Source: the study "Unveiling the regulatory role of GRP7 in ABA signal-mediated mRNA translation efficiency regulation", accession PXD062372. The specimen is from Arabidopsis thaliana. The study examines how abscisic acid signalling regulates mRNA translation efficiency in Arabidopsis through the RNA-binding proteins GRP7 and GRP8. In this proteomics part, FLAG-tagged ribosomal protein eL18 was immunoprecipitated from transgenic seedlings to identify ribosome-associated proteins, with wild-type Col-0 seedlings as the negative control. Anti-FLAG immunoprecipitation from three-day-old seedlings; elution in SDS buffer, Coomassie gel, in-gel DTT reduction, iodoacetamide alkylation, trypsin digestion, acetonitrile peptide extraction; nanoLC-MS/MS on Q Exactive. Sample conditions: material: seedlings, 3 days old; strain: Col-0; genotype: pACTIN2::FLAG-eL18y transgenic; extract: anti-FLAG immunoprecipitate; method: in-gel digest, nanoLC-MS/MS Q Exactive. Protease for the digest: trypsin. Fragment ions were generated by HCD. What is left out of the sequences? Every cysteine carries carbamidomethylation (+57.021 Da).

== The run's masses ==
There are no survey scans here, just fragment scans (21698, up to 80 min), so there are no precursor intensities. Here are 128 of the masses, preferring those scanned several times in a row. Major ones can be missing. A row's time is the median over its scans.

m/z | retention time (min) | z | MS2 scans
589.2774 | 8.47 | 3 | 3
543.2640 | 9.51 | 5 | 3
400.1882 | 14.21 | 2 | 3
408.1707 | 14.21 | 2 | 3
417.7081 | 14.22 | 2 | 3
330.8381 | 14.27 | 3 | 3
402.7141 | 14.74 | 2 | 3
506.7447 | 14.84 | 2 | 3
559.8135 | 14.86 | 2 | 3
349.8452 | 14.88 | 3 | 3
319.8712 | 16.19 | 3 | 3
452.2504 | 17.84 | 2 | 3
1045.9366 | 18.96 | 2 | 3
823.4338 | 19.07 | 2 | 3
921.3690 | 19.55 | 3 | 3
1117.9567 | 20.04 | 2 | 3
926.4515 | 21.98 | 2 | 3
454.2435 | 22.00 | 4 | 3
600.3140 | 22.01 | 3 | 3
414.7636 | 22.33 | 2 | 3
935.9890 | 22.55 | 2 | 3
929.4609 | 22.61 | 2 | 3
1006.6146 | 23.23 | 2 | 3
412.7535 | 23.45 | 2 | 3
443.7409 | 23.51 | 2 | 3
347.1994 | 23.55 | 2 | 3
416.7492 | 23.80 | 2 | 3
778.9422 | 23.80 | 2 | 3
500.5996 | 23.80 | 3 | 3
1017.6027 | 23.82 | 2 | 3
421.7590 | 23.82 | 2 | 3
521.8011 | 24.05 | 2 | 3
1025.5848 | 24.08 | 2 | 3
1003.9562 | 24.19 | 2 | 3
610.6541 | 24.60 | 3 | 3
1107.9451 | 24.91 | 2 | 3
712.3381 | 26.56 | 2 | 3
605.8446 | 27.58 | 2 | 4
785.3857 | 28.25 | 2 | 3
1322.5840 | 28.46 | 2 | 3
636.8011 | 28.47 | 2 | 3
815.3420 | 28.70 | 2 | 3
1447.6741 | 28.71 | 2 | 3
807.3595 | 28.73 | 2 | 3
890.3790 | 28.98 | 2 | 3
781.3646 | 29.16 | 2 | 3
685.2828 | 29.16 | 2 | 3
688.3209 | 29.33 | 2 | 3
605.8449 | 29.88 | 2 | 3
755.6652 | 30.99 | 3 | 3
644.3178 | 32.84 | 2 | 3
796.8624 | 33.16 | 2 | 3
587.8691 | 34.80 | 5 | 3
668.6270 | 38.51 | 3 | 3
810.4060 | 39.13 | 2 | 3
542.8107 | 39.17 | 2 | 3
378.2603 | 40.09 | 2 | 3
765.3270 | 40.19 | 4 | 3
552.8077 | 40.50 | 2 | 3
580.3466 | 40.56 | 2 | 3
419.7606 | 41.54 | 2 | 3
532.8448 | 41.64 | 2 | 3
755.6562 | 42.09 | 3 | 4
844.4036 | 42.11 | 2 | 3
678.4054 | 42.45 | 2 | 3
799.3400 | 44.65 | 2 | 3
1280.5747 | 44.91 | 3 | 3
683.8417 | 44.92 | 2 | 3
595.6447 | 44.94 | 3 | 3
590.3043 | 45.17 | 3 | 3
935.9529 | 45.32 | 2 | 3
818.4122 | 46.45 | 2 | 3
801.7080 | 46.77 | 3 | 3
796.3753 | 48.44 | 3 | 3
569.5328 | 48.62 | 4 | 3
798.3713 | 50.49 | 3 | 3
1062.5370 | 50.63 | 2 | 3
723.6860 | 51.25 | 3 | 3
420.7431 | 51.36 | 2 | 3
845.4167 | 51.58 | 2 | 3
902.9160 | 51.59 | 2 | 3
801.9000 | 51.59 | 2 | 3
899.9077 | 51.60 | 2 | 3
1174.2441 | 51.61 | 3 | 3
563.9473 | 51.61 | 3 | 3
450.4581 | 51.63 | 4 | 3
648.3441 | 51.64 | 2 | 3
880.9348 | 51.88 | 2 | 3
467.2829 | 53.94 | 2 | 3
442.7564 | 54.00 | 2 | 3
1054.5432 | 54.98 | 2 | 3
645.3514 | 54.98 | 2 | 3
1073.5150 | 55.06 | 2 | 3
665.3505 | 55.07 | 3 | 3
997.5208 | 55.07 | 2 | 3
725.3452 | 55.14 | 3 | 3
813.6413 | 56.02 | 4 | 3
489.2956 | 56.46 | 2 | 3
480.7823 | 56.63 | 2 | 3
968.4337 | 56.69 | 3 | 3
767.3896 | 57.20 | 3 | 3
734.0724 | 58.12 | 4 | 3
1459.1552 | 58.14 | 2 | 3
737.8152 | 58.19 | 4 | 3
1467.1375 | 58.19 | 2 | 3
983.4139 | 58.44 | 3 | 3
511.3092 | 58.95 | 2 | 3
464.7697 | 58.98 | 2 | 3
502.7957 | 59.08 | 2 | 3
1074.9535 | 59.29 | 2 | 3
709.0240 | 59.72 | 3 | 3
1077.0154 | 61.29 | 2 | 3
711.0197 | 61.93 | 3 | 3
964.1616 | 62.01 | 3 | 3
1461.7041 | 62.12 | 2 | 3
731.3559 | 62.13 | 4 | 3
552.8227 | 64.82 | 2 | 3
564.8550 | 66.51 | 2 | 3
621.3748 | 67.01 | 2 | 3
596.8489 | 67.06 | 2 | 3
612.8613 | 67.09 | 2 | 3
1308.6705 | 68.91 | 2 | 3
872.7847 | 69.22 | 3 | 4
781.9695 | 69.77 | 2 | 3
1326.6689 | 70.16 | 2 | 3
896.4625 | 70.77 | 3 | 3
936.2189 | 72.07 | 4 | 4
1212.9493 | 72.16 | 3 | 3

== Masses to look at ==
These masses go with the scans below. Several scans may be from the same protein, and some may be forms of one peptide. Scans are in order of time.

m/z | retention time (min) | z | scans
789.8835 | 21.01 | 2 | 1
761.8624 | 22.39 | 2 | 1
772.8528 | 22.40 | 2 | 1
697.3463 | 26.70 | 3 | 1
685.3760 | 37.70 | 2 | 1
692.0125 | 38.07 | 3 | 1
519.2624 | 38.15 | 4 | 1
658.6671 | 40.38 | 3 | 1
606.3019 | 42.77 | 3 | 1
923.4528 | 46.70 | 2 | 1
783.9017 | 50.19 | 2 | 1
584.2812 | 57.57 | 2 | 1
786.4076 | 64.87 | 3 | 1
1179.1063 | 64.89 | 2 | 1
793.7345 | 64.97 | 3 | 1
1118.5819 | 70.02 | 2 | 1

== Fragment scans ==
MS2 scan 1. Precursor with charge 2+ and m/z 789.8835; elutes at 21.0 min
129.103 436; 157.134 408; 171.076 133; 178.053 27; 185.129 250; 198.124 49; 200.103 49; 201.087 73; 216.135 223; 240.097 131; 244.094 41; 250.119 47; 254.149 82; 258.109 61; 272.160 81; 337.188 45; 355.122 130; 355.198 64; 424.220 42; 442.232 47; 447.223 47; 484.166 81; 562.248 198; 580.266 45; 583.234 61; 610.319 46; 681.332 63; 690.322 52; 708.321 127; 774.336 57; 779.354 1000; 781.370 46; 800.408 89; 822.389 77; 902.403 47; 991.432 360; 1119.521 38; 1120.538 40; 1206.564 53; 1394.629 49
Assignments: a2 (157.134), b2 (185.129), internal-SK-18 (198.124), y2-18 (200.103), y2-17 (201.087), internal-SK (216.135), b3-18 (254.149), b3 (272.160), y3 (355.122), b4-18 (355.198), b5-18 (442.232), y4 (484.166), internal-PVVED[Cation:Na] (562.248), y5 (583.234), b13^2 (681.332), y7 (779.354), parent-17^2 (781.370), b8 (800.408), y9 (991.432), y10 (1119.521), y11 (1206.564), y13 (1394.629)
Candidate: ALSTSKPDPVVEDQA + a sodium ion in place of a proton (+21.982 Da) (site open)
Assignment confidence: probable, 90%
Lower-ranked matches: none
Protein: Small ribosomal subunit protein uS5x (RPS2C, P49688)

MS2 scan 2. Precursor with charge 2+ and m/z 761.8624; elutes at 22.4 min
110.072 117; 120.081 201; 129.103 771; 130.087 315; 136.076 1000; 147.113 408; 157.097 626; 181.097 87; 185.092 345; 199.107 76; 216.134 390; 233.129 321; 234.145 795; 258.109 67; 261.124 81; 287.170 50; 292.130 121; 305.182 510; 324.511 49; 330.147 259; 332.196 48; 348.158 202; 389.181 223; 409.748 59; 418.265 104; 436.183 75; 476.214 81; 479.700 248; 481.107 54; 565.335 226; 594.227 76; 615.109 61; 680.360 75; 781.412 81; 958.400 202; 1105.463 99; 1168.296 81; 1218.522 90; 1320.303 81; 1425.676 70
Assignments: immonium H (110.072), immonium F (120.081), y1-18 (129.103), y1-17 (130.087), immonium Y (136.076), y1 (147.113), a2 (157.097), b2 (185.092), y2-18 (216.134), internal-PY-28 (233.129), y2 (234.145), internal-QE (258.109), internal-PY (261.124), y3-18 (287.170), internal-YQ (292.130), y3 (305.182), b3-18 (330.147), internal-FLA (332.196), b3 (348.158), internal-PYQ (389.181), y4 (418.265), b4 (476.214), b8^2 (479.700), y5 (565.335), y6 (680.360), y7 (781.412), b8 (958.400), b9 (1105.463)
Candidate: SPYQEHTDFLASK
Assignment confidence: confident, 98%
Lower-ranked matches: none
Protein: Small ribosomal subunit protein uS5x (RPS2C, P49688)

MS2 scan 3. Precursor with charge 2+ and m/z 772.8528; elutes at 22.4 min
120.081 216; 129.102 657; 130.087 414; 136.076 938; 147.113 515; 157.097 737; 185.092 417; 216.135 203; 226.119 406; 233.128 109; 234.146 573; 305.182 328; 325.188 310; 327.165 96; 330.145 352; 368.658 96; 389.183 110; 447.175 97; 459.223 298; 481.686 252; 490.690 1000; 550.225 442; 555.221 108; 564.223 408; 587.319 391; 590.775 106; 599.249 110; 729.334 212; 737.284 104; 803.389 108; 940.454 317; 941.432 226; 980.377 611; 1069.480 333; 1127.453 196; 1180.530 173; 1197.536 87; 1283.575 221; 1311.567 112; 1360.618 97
Compared with scan 2, this peptide measures about 21.98 Da heavier. The peaks in common include that scan's b2, y1, y2 and y3. Shifted by that mass, divided by the ion's charge: that scan's b8 to 980.377, b8^2 to 490.690, b9 to 1127.453, y7 to 803.389.
Assignments: immonium F (120.081), y1-18 (129.102), y1-17 (130.087), immonium Y (136.076), y1 (147.113), a2 (157.097), b2 (185.092), y2-18 (216.135), y2 (234.146), y3 (305.182), b3-18 (330.145), internal-PYQ (389.183), b8-18^2 (481.686), b8^2 (490.690), b9-18^2 (555.221), b9^2 (564.223), y10-17^2 (590.775), y12^2 (729.334), y7 (803.389), y8 (940.454), b8 (980.377), y9 (1069.480), b9 (1127.453), y10-17 (1180.530), y10 (1197.536), a11 (1283.575), b11 (1311.567), y11 (1360.618)
Candidate: SPYQEHTDFLASK with a sodium ion in place of a proton (+21.982 Da); the site is not settled
Assignment confidence: probable, 90%
Lower-ranked matches: none
Protein: Small ribosomal subunit protein uS5x (RPS2C, P49688)

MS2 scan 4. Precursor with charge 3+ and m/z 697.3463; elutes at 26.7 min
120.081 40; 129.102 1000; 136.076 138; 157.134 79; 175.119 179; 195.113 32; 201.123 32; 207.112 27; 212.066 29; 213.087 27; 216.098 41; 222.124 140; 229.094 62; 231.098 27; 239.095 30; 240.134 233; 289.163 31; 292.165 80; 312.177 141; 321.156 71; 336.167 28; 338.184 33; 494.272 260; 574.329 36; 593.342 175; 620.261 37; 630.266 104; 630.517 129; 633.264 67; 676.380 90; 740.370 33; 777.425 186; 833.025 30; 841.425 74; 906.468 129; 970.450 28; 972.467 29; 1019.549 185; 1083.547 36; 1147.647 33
Assignments: immonium Y (136.076), y1 (175.119), b2-18 (240.134), y2-17 (321.156), y2 (338.184), y4 (494.272), y5 (593.342), y6-64 (676.380), y6 (740.370), y7-64 (777.425), y7 (841.425), y8-64 (906.468), y8 (970.450), y16-17^2 (972.467), y9-64 (1019.549), y9 (1083.547), y10-64 (1147.647)
Candidate: EKNNTEYKLETM[Oxidation]VGVYR
Assignment confidence: confident, 99%
Lower-ranked matches: none
Protein: Small ribosomal subunit protein eS7x (RPS7C, Q8LD03)

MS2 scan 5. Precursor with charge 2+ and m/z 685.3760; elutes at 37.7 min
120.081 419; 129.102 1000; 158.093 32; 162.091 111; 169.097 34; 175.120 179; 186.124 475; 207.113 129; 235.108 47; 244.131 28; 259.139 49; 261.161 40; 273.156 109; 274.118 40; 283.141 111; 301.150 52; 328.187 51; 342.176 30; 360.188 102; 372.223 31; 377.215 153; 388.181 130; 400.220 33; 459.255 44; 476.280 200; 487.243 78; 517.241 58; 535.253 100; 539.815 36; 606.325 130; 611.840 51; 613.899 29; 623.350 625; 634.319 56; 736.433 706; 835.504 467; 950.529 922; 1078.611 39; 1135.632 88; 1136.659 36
Assignments: immonium F (120.081), y1-17 (158.093), y1 (175.120), internal-GK (186.124), a2 (207.113), b2 (235.108), internal-KD (244.131), y2-17 (259.139), internal-IF (261.161), internal-SGK (273.156), b3-18 (274.118), internal-GKD (301.150), internal-DVI (328.187), y3-17 (360.188), y3 (377.215), internal-SGKD (388.181), internal-GKDV (400.220), y4-17 (459.255), y4 (476.280), b5-18 (517.241), b5 (535.253), y9^2 (539.815), y5-17 (606.325), y11^2 (611.840), y5 (623.350), b6 (634.319), y6 (736.433), y7 (835.504), y8 (950.529), y9 (1078.611), y10 (1135.632)
Candidate: FSGKDVIFVTTR
Assignment confidence: confident, 99%
Lower-ranked matches: none
Protein: Small ribosomal subunit protein eS7x (RPS7C, Q8LD03)

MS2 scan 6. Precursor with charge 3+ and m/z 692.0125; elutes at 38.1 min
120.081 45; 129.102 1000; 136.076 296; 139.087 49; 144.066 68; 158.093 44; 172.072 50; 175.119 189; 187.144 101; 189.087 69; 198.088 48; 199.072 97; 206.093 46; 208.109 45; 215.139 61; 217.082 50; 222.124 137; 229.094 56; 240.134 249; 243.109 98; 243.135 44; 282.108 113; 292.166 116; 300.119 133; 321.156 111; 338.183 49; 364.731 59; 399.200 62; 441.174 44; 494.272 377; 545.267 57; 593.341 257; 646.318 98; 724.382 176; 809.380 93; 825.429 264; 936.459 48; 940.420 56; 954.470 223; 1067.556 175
Compared with scan 4, the neutral mass is about 16.00 Da lighter. Shared peaks include that scan's y1, y2, y4 and y5. Moved by the same mass: scan 4's y6 to 724.382, y7 to 825.429, y8 to 954.470, y9 to 1067.556.
Assignments: immonium Y (136.076), y1-17 (158.093), y1 (175.119), internal-LE-28 (215.139), internal-NN (229.094), b2-18 (240.134), internal-LE (243.135), internal-YK (292.166), y2-17 (321.156), y2 (338.183), y4 (494.272), y5 (593.341), y6 (724.382), y7 (825.429), y8-18 (936.459), y8 (954.470), y9 (1067.556)
Candidate: EKNNTEYKLETMVGVYR
Assignment confidence: confident, 99%
Lower-ranked matches: none
Protein: Small ribosomal subunit protein eS7x (RPS7C, Q8LD03)

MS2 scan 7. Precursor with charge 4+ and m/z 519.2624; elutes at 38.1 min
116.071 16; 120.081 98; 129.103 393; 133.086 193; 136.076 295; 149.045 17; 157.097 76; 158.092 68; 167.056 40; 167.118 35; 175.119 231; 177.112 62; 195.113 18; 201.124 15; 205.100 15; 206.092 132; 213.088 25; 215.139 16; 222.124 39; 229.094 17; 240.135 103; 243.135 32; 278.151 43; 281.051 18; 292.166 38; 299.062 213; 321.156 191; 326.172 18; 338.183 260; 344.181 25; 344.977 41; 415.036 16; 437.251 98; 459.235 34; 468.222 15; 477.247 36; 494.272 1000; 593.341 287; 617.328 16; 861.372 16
Same neutral mass as scan 6, in a different charge state and at about the same time. The peaks in common include scan 6's y1, y2, y4 and y5.
Assignments: internal-VG-28 (129.103), immonium Y (136.076), internal-VG (157.097), y1-17 (158.092), y1 (175.119), internal-LE-28 (215.139), internal-NN (229.094), b2-18 (240.135), internal-LE (243.135), internal-YK (292.166), y2-17 (321.156), internal-LET-18 (326.172), y2 (338.183), internal-LET (344.181), y3 (437.251), b4-18 (468.222), y4-17 (477.247), y4 (494.272), y5 (593.341), b7-18 (861.372)
Candidate: EKNNTEYKLETMVGVYR
Assignment confidence: probable, 90%
Lower-ranked matches: none
Protein: Small ribosomal subunit protein eS7x (RPS7C, Q8LD03)

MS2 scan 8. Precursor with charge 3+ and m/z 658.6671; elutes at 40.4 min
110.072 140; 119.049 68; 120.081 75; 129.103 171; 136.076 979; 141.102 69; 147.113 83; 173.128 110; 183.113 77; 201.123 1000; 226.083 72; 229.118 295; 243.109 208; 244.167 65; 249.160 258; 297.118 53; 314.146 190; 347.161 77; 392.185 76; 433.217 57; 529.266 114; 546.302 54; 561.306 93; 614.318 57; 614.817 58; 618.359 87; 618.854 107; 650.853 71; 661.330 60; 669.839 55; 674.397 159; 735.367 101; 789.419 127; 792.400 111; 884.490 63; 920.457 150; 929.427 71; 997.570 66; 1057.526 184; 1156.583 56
Assignments: immonium H (110.072), y1-18 (129.103), immonium Y (136.076), y1 (147.113), a2 (201.123), b2 (229.118), internal-NQ (243.109), internal-NQA (314.146), b3 (392.185), y9^2 (529.266), y5 (561.306), y11^2 (614.318), y11^2 iso1 (614.817), y12-17^2 (669.839), y6 (674.397), y13^2 (735.367), y7 (789.419), y8 (920.457), y9 (1057.526), y10 (1156.583)
Candidate: DLYINQAVHMDISGNRK
Assignment confidence: confident, 99%
Lower-ranked matches: none
Protein: Small ribosomal subunit protein eS7x (RPS7C, Q8LD03)

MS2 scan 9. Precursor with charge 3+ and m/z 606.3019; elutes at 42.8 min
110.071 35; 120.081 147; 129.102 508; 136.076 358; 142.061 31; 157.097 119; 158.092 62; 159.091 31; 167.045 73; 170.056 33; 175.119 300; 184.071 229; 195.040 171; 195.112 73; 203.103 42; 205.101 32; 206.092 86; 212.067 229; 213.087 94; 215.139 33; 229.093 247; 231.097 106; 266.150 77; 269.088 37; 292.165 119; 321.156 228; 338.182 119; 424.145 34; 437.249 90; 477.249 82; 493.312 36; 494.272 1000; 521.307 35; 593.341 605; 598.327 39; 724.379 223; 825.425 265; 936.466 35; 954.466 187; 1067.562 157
Against scan 6, the neutral mass is about 257.13 Da lighter. The peaks in common include scan 6's y1, y2, y4, y5, y6, y7, y8 and y9.
Assignments: internal-VG-28 (129.102), immonium Y (136.076), internal-VG (157.097), y1-17 (158.092), y1 (175.119), internal-TE-28 (203.103), b2-17 (212.067), internal-TE-18 (213.087), b2 (229.093), internal-TE (231.097), internal-YK (292.165), y2-17 (321.156), y2 (338.182), y3 (437.249), y4-17 (477.249), y4 (494.272), y5 (593.341), y10^2 (598.327), y6 (724.379), y7 (825.425), y8-18 (936.466), y8 (954.466), y9 (1067.562)
Candidate: NNTEYKLETMVGVYR
Assignment confidence: confident, 99%
Lower-ranked matches: none
Protein: Small ribosomal subunit protein eS7x (RPS7C, Q8LD03)

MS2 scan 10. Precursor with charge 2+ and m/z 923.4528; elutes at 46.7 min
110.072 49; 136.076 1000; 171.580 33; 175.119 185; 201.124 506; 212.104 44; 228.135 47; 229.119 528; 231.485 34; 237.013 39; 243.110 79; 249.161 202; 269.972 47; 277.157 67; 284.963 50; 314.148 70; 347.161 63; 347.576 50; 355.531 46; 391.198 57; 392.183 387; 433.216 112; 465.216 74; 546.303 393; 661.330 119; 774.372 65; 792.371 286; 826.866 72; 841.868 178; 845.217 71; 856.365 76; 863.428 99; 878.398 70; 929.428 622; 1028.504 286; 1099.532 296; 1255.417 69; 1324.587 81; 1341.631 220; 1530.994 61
Against scan 8, this peptide measures about 128.09 Da lighter. Shared peaks include scan 8's b2 and b3. Shifted by that mass: that scan's y5 to 433.216 (y4 here), y6 to 546.303 (y5 here), y7 to 661.330 (y6 here), y8 to 792.371 (y7 here), y9 to 929.428 (y8 here).
Assignments: immonium H (110.072), immonium Y (136.076), y1 (175.119), a2 (201.124), internal-IN (228.135), b2 (229.119), internal-NQ (243.110), internal-LY-28 (249.161), internal-LY (277.157), internal-NQA (314.148), internal-YIN (391.198), b3 (392.183), y4 (433.216), y8^2 (465.216), y5 (546.303), y6 (661.330), y7 (792.371), y8 (929.428), y9 (1028.504), y10 (1099.532), y12 (1341.631)
Candidate: DLYINQAVHMDISGNR
Assignment confidence: confident, 99%
Lower-ranked matches: none
Protein: Small ribosomal subunit protein eS7x (RPS7C, Q8LD03)

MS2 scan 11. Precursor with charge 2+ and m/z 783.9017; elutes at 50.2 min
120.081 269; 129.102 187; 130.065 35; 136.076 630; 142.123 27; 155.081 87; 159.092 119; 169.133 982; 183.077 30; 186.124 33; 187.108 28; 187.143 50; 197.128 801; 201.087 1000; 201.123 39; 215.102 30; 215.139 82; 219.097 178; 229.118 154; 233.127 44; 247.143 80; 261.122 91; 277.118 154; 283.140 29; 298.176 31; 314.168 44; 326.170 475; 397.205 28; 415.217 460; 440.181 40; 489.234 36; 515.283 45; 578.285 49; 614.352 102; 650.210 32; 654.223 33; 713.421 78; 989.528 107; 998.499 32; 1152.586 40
Assignments: immonium F (120.081), immonium Y (136.076), internal-GK (186.124), internal-DV-28 (187.108), a2 (187.143), b2-18 (197.128), y2-18 (201.087), internal-VE-28 (201.123), internal-DV (215.102), b2 (215.139), y2 (219.097), internal-VE (229.118), internal-YP-28 (233.127), internal-VF (247.143), internal-YP (261.122), internal-FE (277.118), internal-DVV (314.168), internal-PVE (326.170), y4-18 (397.205), y4 (415.217), internal-FEY (440.181), internal-EYPV (489.234), b5 (515.283), y5 (578.285), b6 (614.352), b7 (713.421), b9 (989.528), b10 (1152.586)
Candidate: LTGKDVVFEYPVEA
Assignment confidence: probable, 90%
Lower-ranked matches: none
Protein: Small ribosomal subunit protein eS7x (RPS7C, Q8LD03)

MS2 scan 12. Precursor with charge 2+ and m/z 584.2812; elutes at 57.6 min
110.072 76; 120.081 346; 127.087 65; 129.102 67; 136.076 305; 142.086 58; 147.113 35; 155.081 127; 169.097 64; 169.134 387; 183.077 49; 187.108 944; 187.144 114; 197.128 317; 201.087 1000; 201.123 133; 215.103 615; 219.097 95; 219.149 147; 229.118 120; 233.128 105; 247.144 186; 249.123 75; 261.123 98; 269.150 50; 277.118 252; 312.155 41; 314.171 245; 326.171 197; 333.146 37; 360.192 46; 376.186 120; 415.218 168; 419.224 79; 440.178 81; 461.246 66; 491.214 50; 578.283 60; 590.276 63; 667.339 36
Relative to scan 11, this peptide measures about 399.24 Da lighter. The peaks in common include scan 11's y2, y4 and y5. Shifted by that mass: that scan's b9 to 590.276 (b5 here).
Assignments: immonium F (120.081), immonium Y (136.076), internal-PV-28 (169.134), a2 (187.108), internal-PV (197.128), y2-18 (201.087), internal-VE-28 (201.123), b2 (215.103), y2 (219.097), internal-VF-28 (219.149), internal-VE (229.118), internal-YP-28 (233.128), internal-VF (247.144), internal-FE-28 (249.123), internal-YP (261.123), internal-FE (277.118), b3 (314.171), internal-PVE (326.171), internal-YPV (360.192), internal-VFE (376.186), y4 (415.218), internal-FEY (440.178), y5 (578.283), b5 (590.276)
Candidate: DVVFEYPVEA
Assignment confidence: confident, 99%
Lower-ranked matches: none
Protein: Small ribosomal subunit protein eS7x (RPS7C, Q8LD03)

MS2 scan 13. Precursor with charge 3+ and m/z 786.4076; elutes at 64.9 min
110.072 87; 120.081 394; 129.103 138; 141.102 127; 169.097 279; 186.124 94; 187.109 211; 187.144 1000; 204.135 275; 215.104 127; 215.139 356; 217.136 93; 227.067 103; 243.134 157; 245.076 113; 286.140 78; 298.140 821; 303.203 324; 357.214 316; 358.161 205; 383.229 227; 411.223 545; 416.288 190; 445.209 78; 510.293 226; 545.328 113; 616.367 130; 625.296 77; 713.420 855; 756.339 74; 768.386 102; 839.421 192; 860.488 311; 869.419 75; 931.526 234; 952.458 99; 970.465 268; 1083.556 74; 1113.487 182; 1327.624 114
Assignments: immonium H (110.072), immonium F (120.081), y1-18 (129.103), internal-PA-28 (141.102), internal-PA (169.097), y2-18 (186.124), y2-17 (187.109), a2 (187.144), y2 (204.135), internal-DV (215.104), b2 (215.139), internal-ED-18 (227.067), internal-LE (243.134), internal-ED (245.076), internal-DVA (286.140), internal-PAE (298.140), y3 (303.203), y7^2 (357.214), internal-LED (358.161), internal-PAEI (411.223), y4 (416.288), internal-EAML (445.209), internal-PAEIV (510.293), y5 (545.328), y6 (616.367), y7 (713.420), b7 (768.386), b8 (839.421), y8 (860.488), y9 (931.526), b9-18 (952.458), b9 (970.465), b10 (1083.556), b12 (1327.624)
Candidate: TLTSVHEAMLEDVAFPAEIVGK
Assignment confidence: confident, 99%
Lower-ranked matches: none
Protein: Small ribosomal subunit protein eS7x (RPS7C, Q8LD03)

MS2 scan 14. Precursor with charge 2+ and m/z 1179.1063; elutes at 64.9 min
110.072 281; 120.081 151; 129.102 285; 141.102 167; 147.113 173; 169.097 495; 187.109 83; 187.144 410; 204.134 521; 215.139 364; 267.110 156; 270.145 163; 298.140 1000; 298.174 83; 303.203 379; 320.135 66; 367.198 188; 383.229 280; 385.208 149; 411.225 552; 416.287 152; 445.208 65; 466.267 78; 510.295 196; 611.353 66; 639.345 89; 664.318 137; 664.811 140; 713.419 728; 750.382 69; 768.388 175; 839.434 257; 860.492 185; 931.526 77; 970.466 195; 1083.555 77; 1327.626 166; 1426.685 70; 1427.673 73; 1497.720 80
The same neutral mass as scan 13, at another charge and at about the same time. The peaks in common include scan 13's b10, b12, y2, y3, y4, y7, y8 and y9.
Assignments: immonium H (110.072), immonium F (120.081), y1-18 (129.102), internal-PA-28 (141.102), y1 (147.113), internal-PA (169.097), y2-17 (187.109), a2 (187.144), y2 (204.134), b2 (215.139), internal-HE (267.110), internal-PAE (298.140), b3-18 (298.174), y3 (303.203), b4-18 (385.208), internal-PAEI (411.225), y4 (416.287), internal-EAML (445.208), internal-PAEIV (510.295), a6 (611.353), b6 (639.345), b12^2 (664.318), y7 (713.419), b7-18 (750.382), b7 (768.388), b8 (839.434), y8 (860.492), y9 (931.526), b9 (970.466), b10 (1083.555), b12 (1327.626), b13 (1426.685), b14 (1497.720)
Candidate: TLTSVHEAMLEDVAFPAEIVGK
Assignment confidence: confident, 99%
Lower-ranked matches: none
Protein: Small ribosomal subunit protein eS7x (RPS7C, Q8LD03)

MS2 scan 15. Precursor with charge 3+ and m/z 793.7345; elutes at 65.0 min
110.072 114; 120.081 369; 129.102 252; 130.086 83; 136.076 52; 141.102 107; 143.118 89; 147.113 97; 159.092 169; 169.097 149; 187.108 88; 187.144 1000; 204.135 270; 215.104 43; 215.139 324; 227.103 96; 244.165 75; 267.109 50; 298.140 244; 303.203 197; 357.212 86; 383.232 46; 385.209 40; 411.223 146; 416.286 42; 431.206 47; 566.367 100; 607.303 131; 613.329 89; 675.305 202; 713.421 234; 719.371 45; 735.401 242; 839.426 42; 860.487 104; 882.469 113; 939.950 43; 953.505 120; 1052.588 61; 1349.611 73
Assignments: immonium H (110.072), immonium F (120.081), y1-18 (129.102), y1-17 (130.086), internal-PA-28 (141.102), y1 (147.113), internal-PA (169.097), y2-17 (187.108), a2 (187.144), y2 (204.135), internal-DV (215.104), b2 (215.139), internal-PAE (298.140), y3 (303.203), y7^2 (357.212), b4-18 (385.209), internal-PAEI (411.223), y4 (416.286), b8^2 (431.206), b12^2 (675.305), y7 (713.421), y8 (860.487), b12 (1349.611)
Candidate: TLTSVHEAMLEDVAFPAEIVGK + a sodium ion in place of a proton (+21.982 Da) (site open)
Assignment confidence: possible, 40%
Lower-ranked matches: none
Protein: Small ribosomal subunit protein eS7x (RPS7C, Q8LD03), if the peptide is right

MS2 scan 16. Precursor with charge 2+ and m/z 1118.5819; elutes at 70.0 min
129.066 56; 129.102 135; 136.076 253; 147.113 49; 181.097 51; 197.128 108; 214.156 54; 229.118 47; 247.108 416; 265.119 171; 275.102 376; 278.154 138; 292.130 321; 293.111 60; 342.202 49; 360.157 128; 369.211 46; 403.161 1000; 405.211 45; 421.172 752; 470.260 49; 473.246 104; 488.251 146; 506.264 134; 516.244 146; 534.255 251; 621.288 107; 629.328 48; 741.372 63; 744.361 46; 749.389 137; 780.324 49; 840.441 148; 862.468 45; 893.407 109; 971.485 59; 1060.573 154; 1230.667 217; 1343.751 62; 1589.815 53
Assignments: y1-18 (129.102), immonium Y (136.076), y1 (147.113), internal-ID (229.118), a2 (265.119), b2-18 (275.102), y2 (278.154), internal-YQ (292.130), b2 (293.111), internal-IID (342.202), internal-IDM (360.157), internal-IGPT (369.211), b3-18 (403.161), internal-YQI (405.211), b3 (421.172), internal-QIID (470.260), internal-IIDM (473.246), y4-18 (488.251), y4 (506.264), b4-18 (516.244), b4 (534.255), y5 (621.288), b5-18 (629.328), b6-18 (744.361), y6 (749.389), y7 (862.468), b7 (893.407), b17-17^2 (971.485), y9 (1060.573), y11 (1230.667), y12 (1343.751), y14 (1589.815)
Candidate: EYQIIDMLIGPTLKDEVMK
Assignment confidence: confident, 99%
Lower-ranked matches: none
Protein: Small ribosomal subunit protein uS5x (RPS2C, P49688)

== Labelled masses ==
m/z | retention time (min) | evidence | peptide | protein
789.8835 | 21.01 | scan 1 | ALSTSKPDPVVEDQA and a sodium ion in place of a proton (+21.982 Da), position not fixed by the fragments | RPS2C
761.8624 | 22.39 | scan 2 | SPYQEHTDFLASK | RPS2C
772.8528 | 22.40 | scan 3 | SPYQEHTDFLASK plus a sodium ion in place of a proton (+21.982 Da), site not determined | RPS2C
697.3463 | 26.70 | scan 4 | EKNNTEYKLETM[Oxidation]VGVYR | RPS7C
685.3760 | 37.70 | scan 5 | FSGKDVIFVTTR | RPS7C
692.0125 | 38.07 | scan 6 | EKNNTEYKLETMVGVYR | RPS7C
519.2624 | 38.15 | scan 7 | EKNNTEYKLETMVGVYR | RPS7C
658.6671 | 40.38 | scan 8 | DLYINQAVHMDISGNRK | RPS7C
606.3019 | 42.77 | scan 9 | NNTEYKLETMVGVYR | RPS7C
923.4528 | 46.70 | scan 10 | DLYINQAVHMDISGNR | RPS7C
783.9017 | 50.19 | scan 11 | LTGKDVVFEYPVEA | RPS7C
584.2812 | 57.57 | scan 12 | DVVFEYPVEA | RPS7C
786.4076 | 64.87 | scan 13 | TLTSVHEAMLEDVAFPAEIVGK | RPS7C
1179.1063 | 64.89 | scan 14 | TLTSVHEAMLEDVAFPAEIVGK | RPS7C
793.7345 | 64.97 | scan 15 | TLTSVHEAMLEDVAFPAEIVGK with a sodium ion in place of a proton (+21.982 Da); the site is not settled (only a guess) | RPS7C, if the peptide is right
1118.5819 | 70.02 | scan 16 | EYQIIDMLIGPTLKDEVMK | RPS2C

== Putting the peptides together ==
- Scans 1, 2, 3 and 16: 3 peptides of Small ribosomal subunit protein uS5x (RPS2C, P49688). These scans cover residues 84-102 and 258-285 of its 285 residues.
- Scans 4, 5, 6, 7, 8, 9, 10, 11, 12, 13 and 14: 8 peptides of Small ribosomal subunit protein eS7x (RPS7C, Q8LD03). These scans cover residues 43-59, 88-99, 118-139, 159-175 and 177-190 of its 190 residues. Scan 15 may belong here too.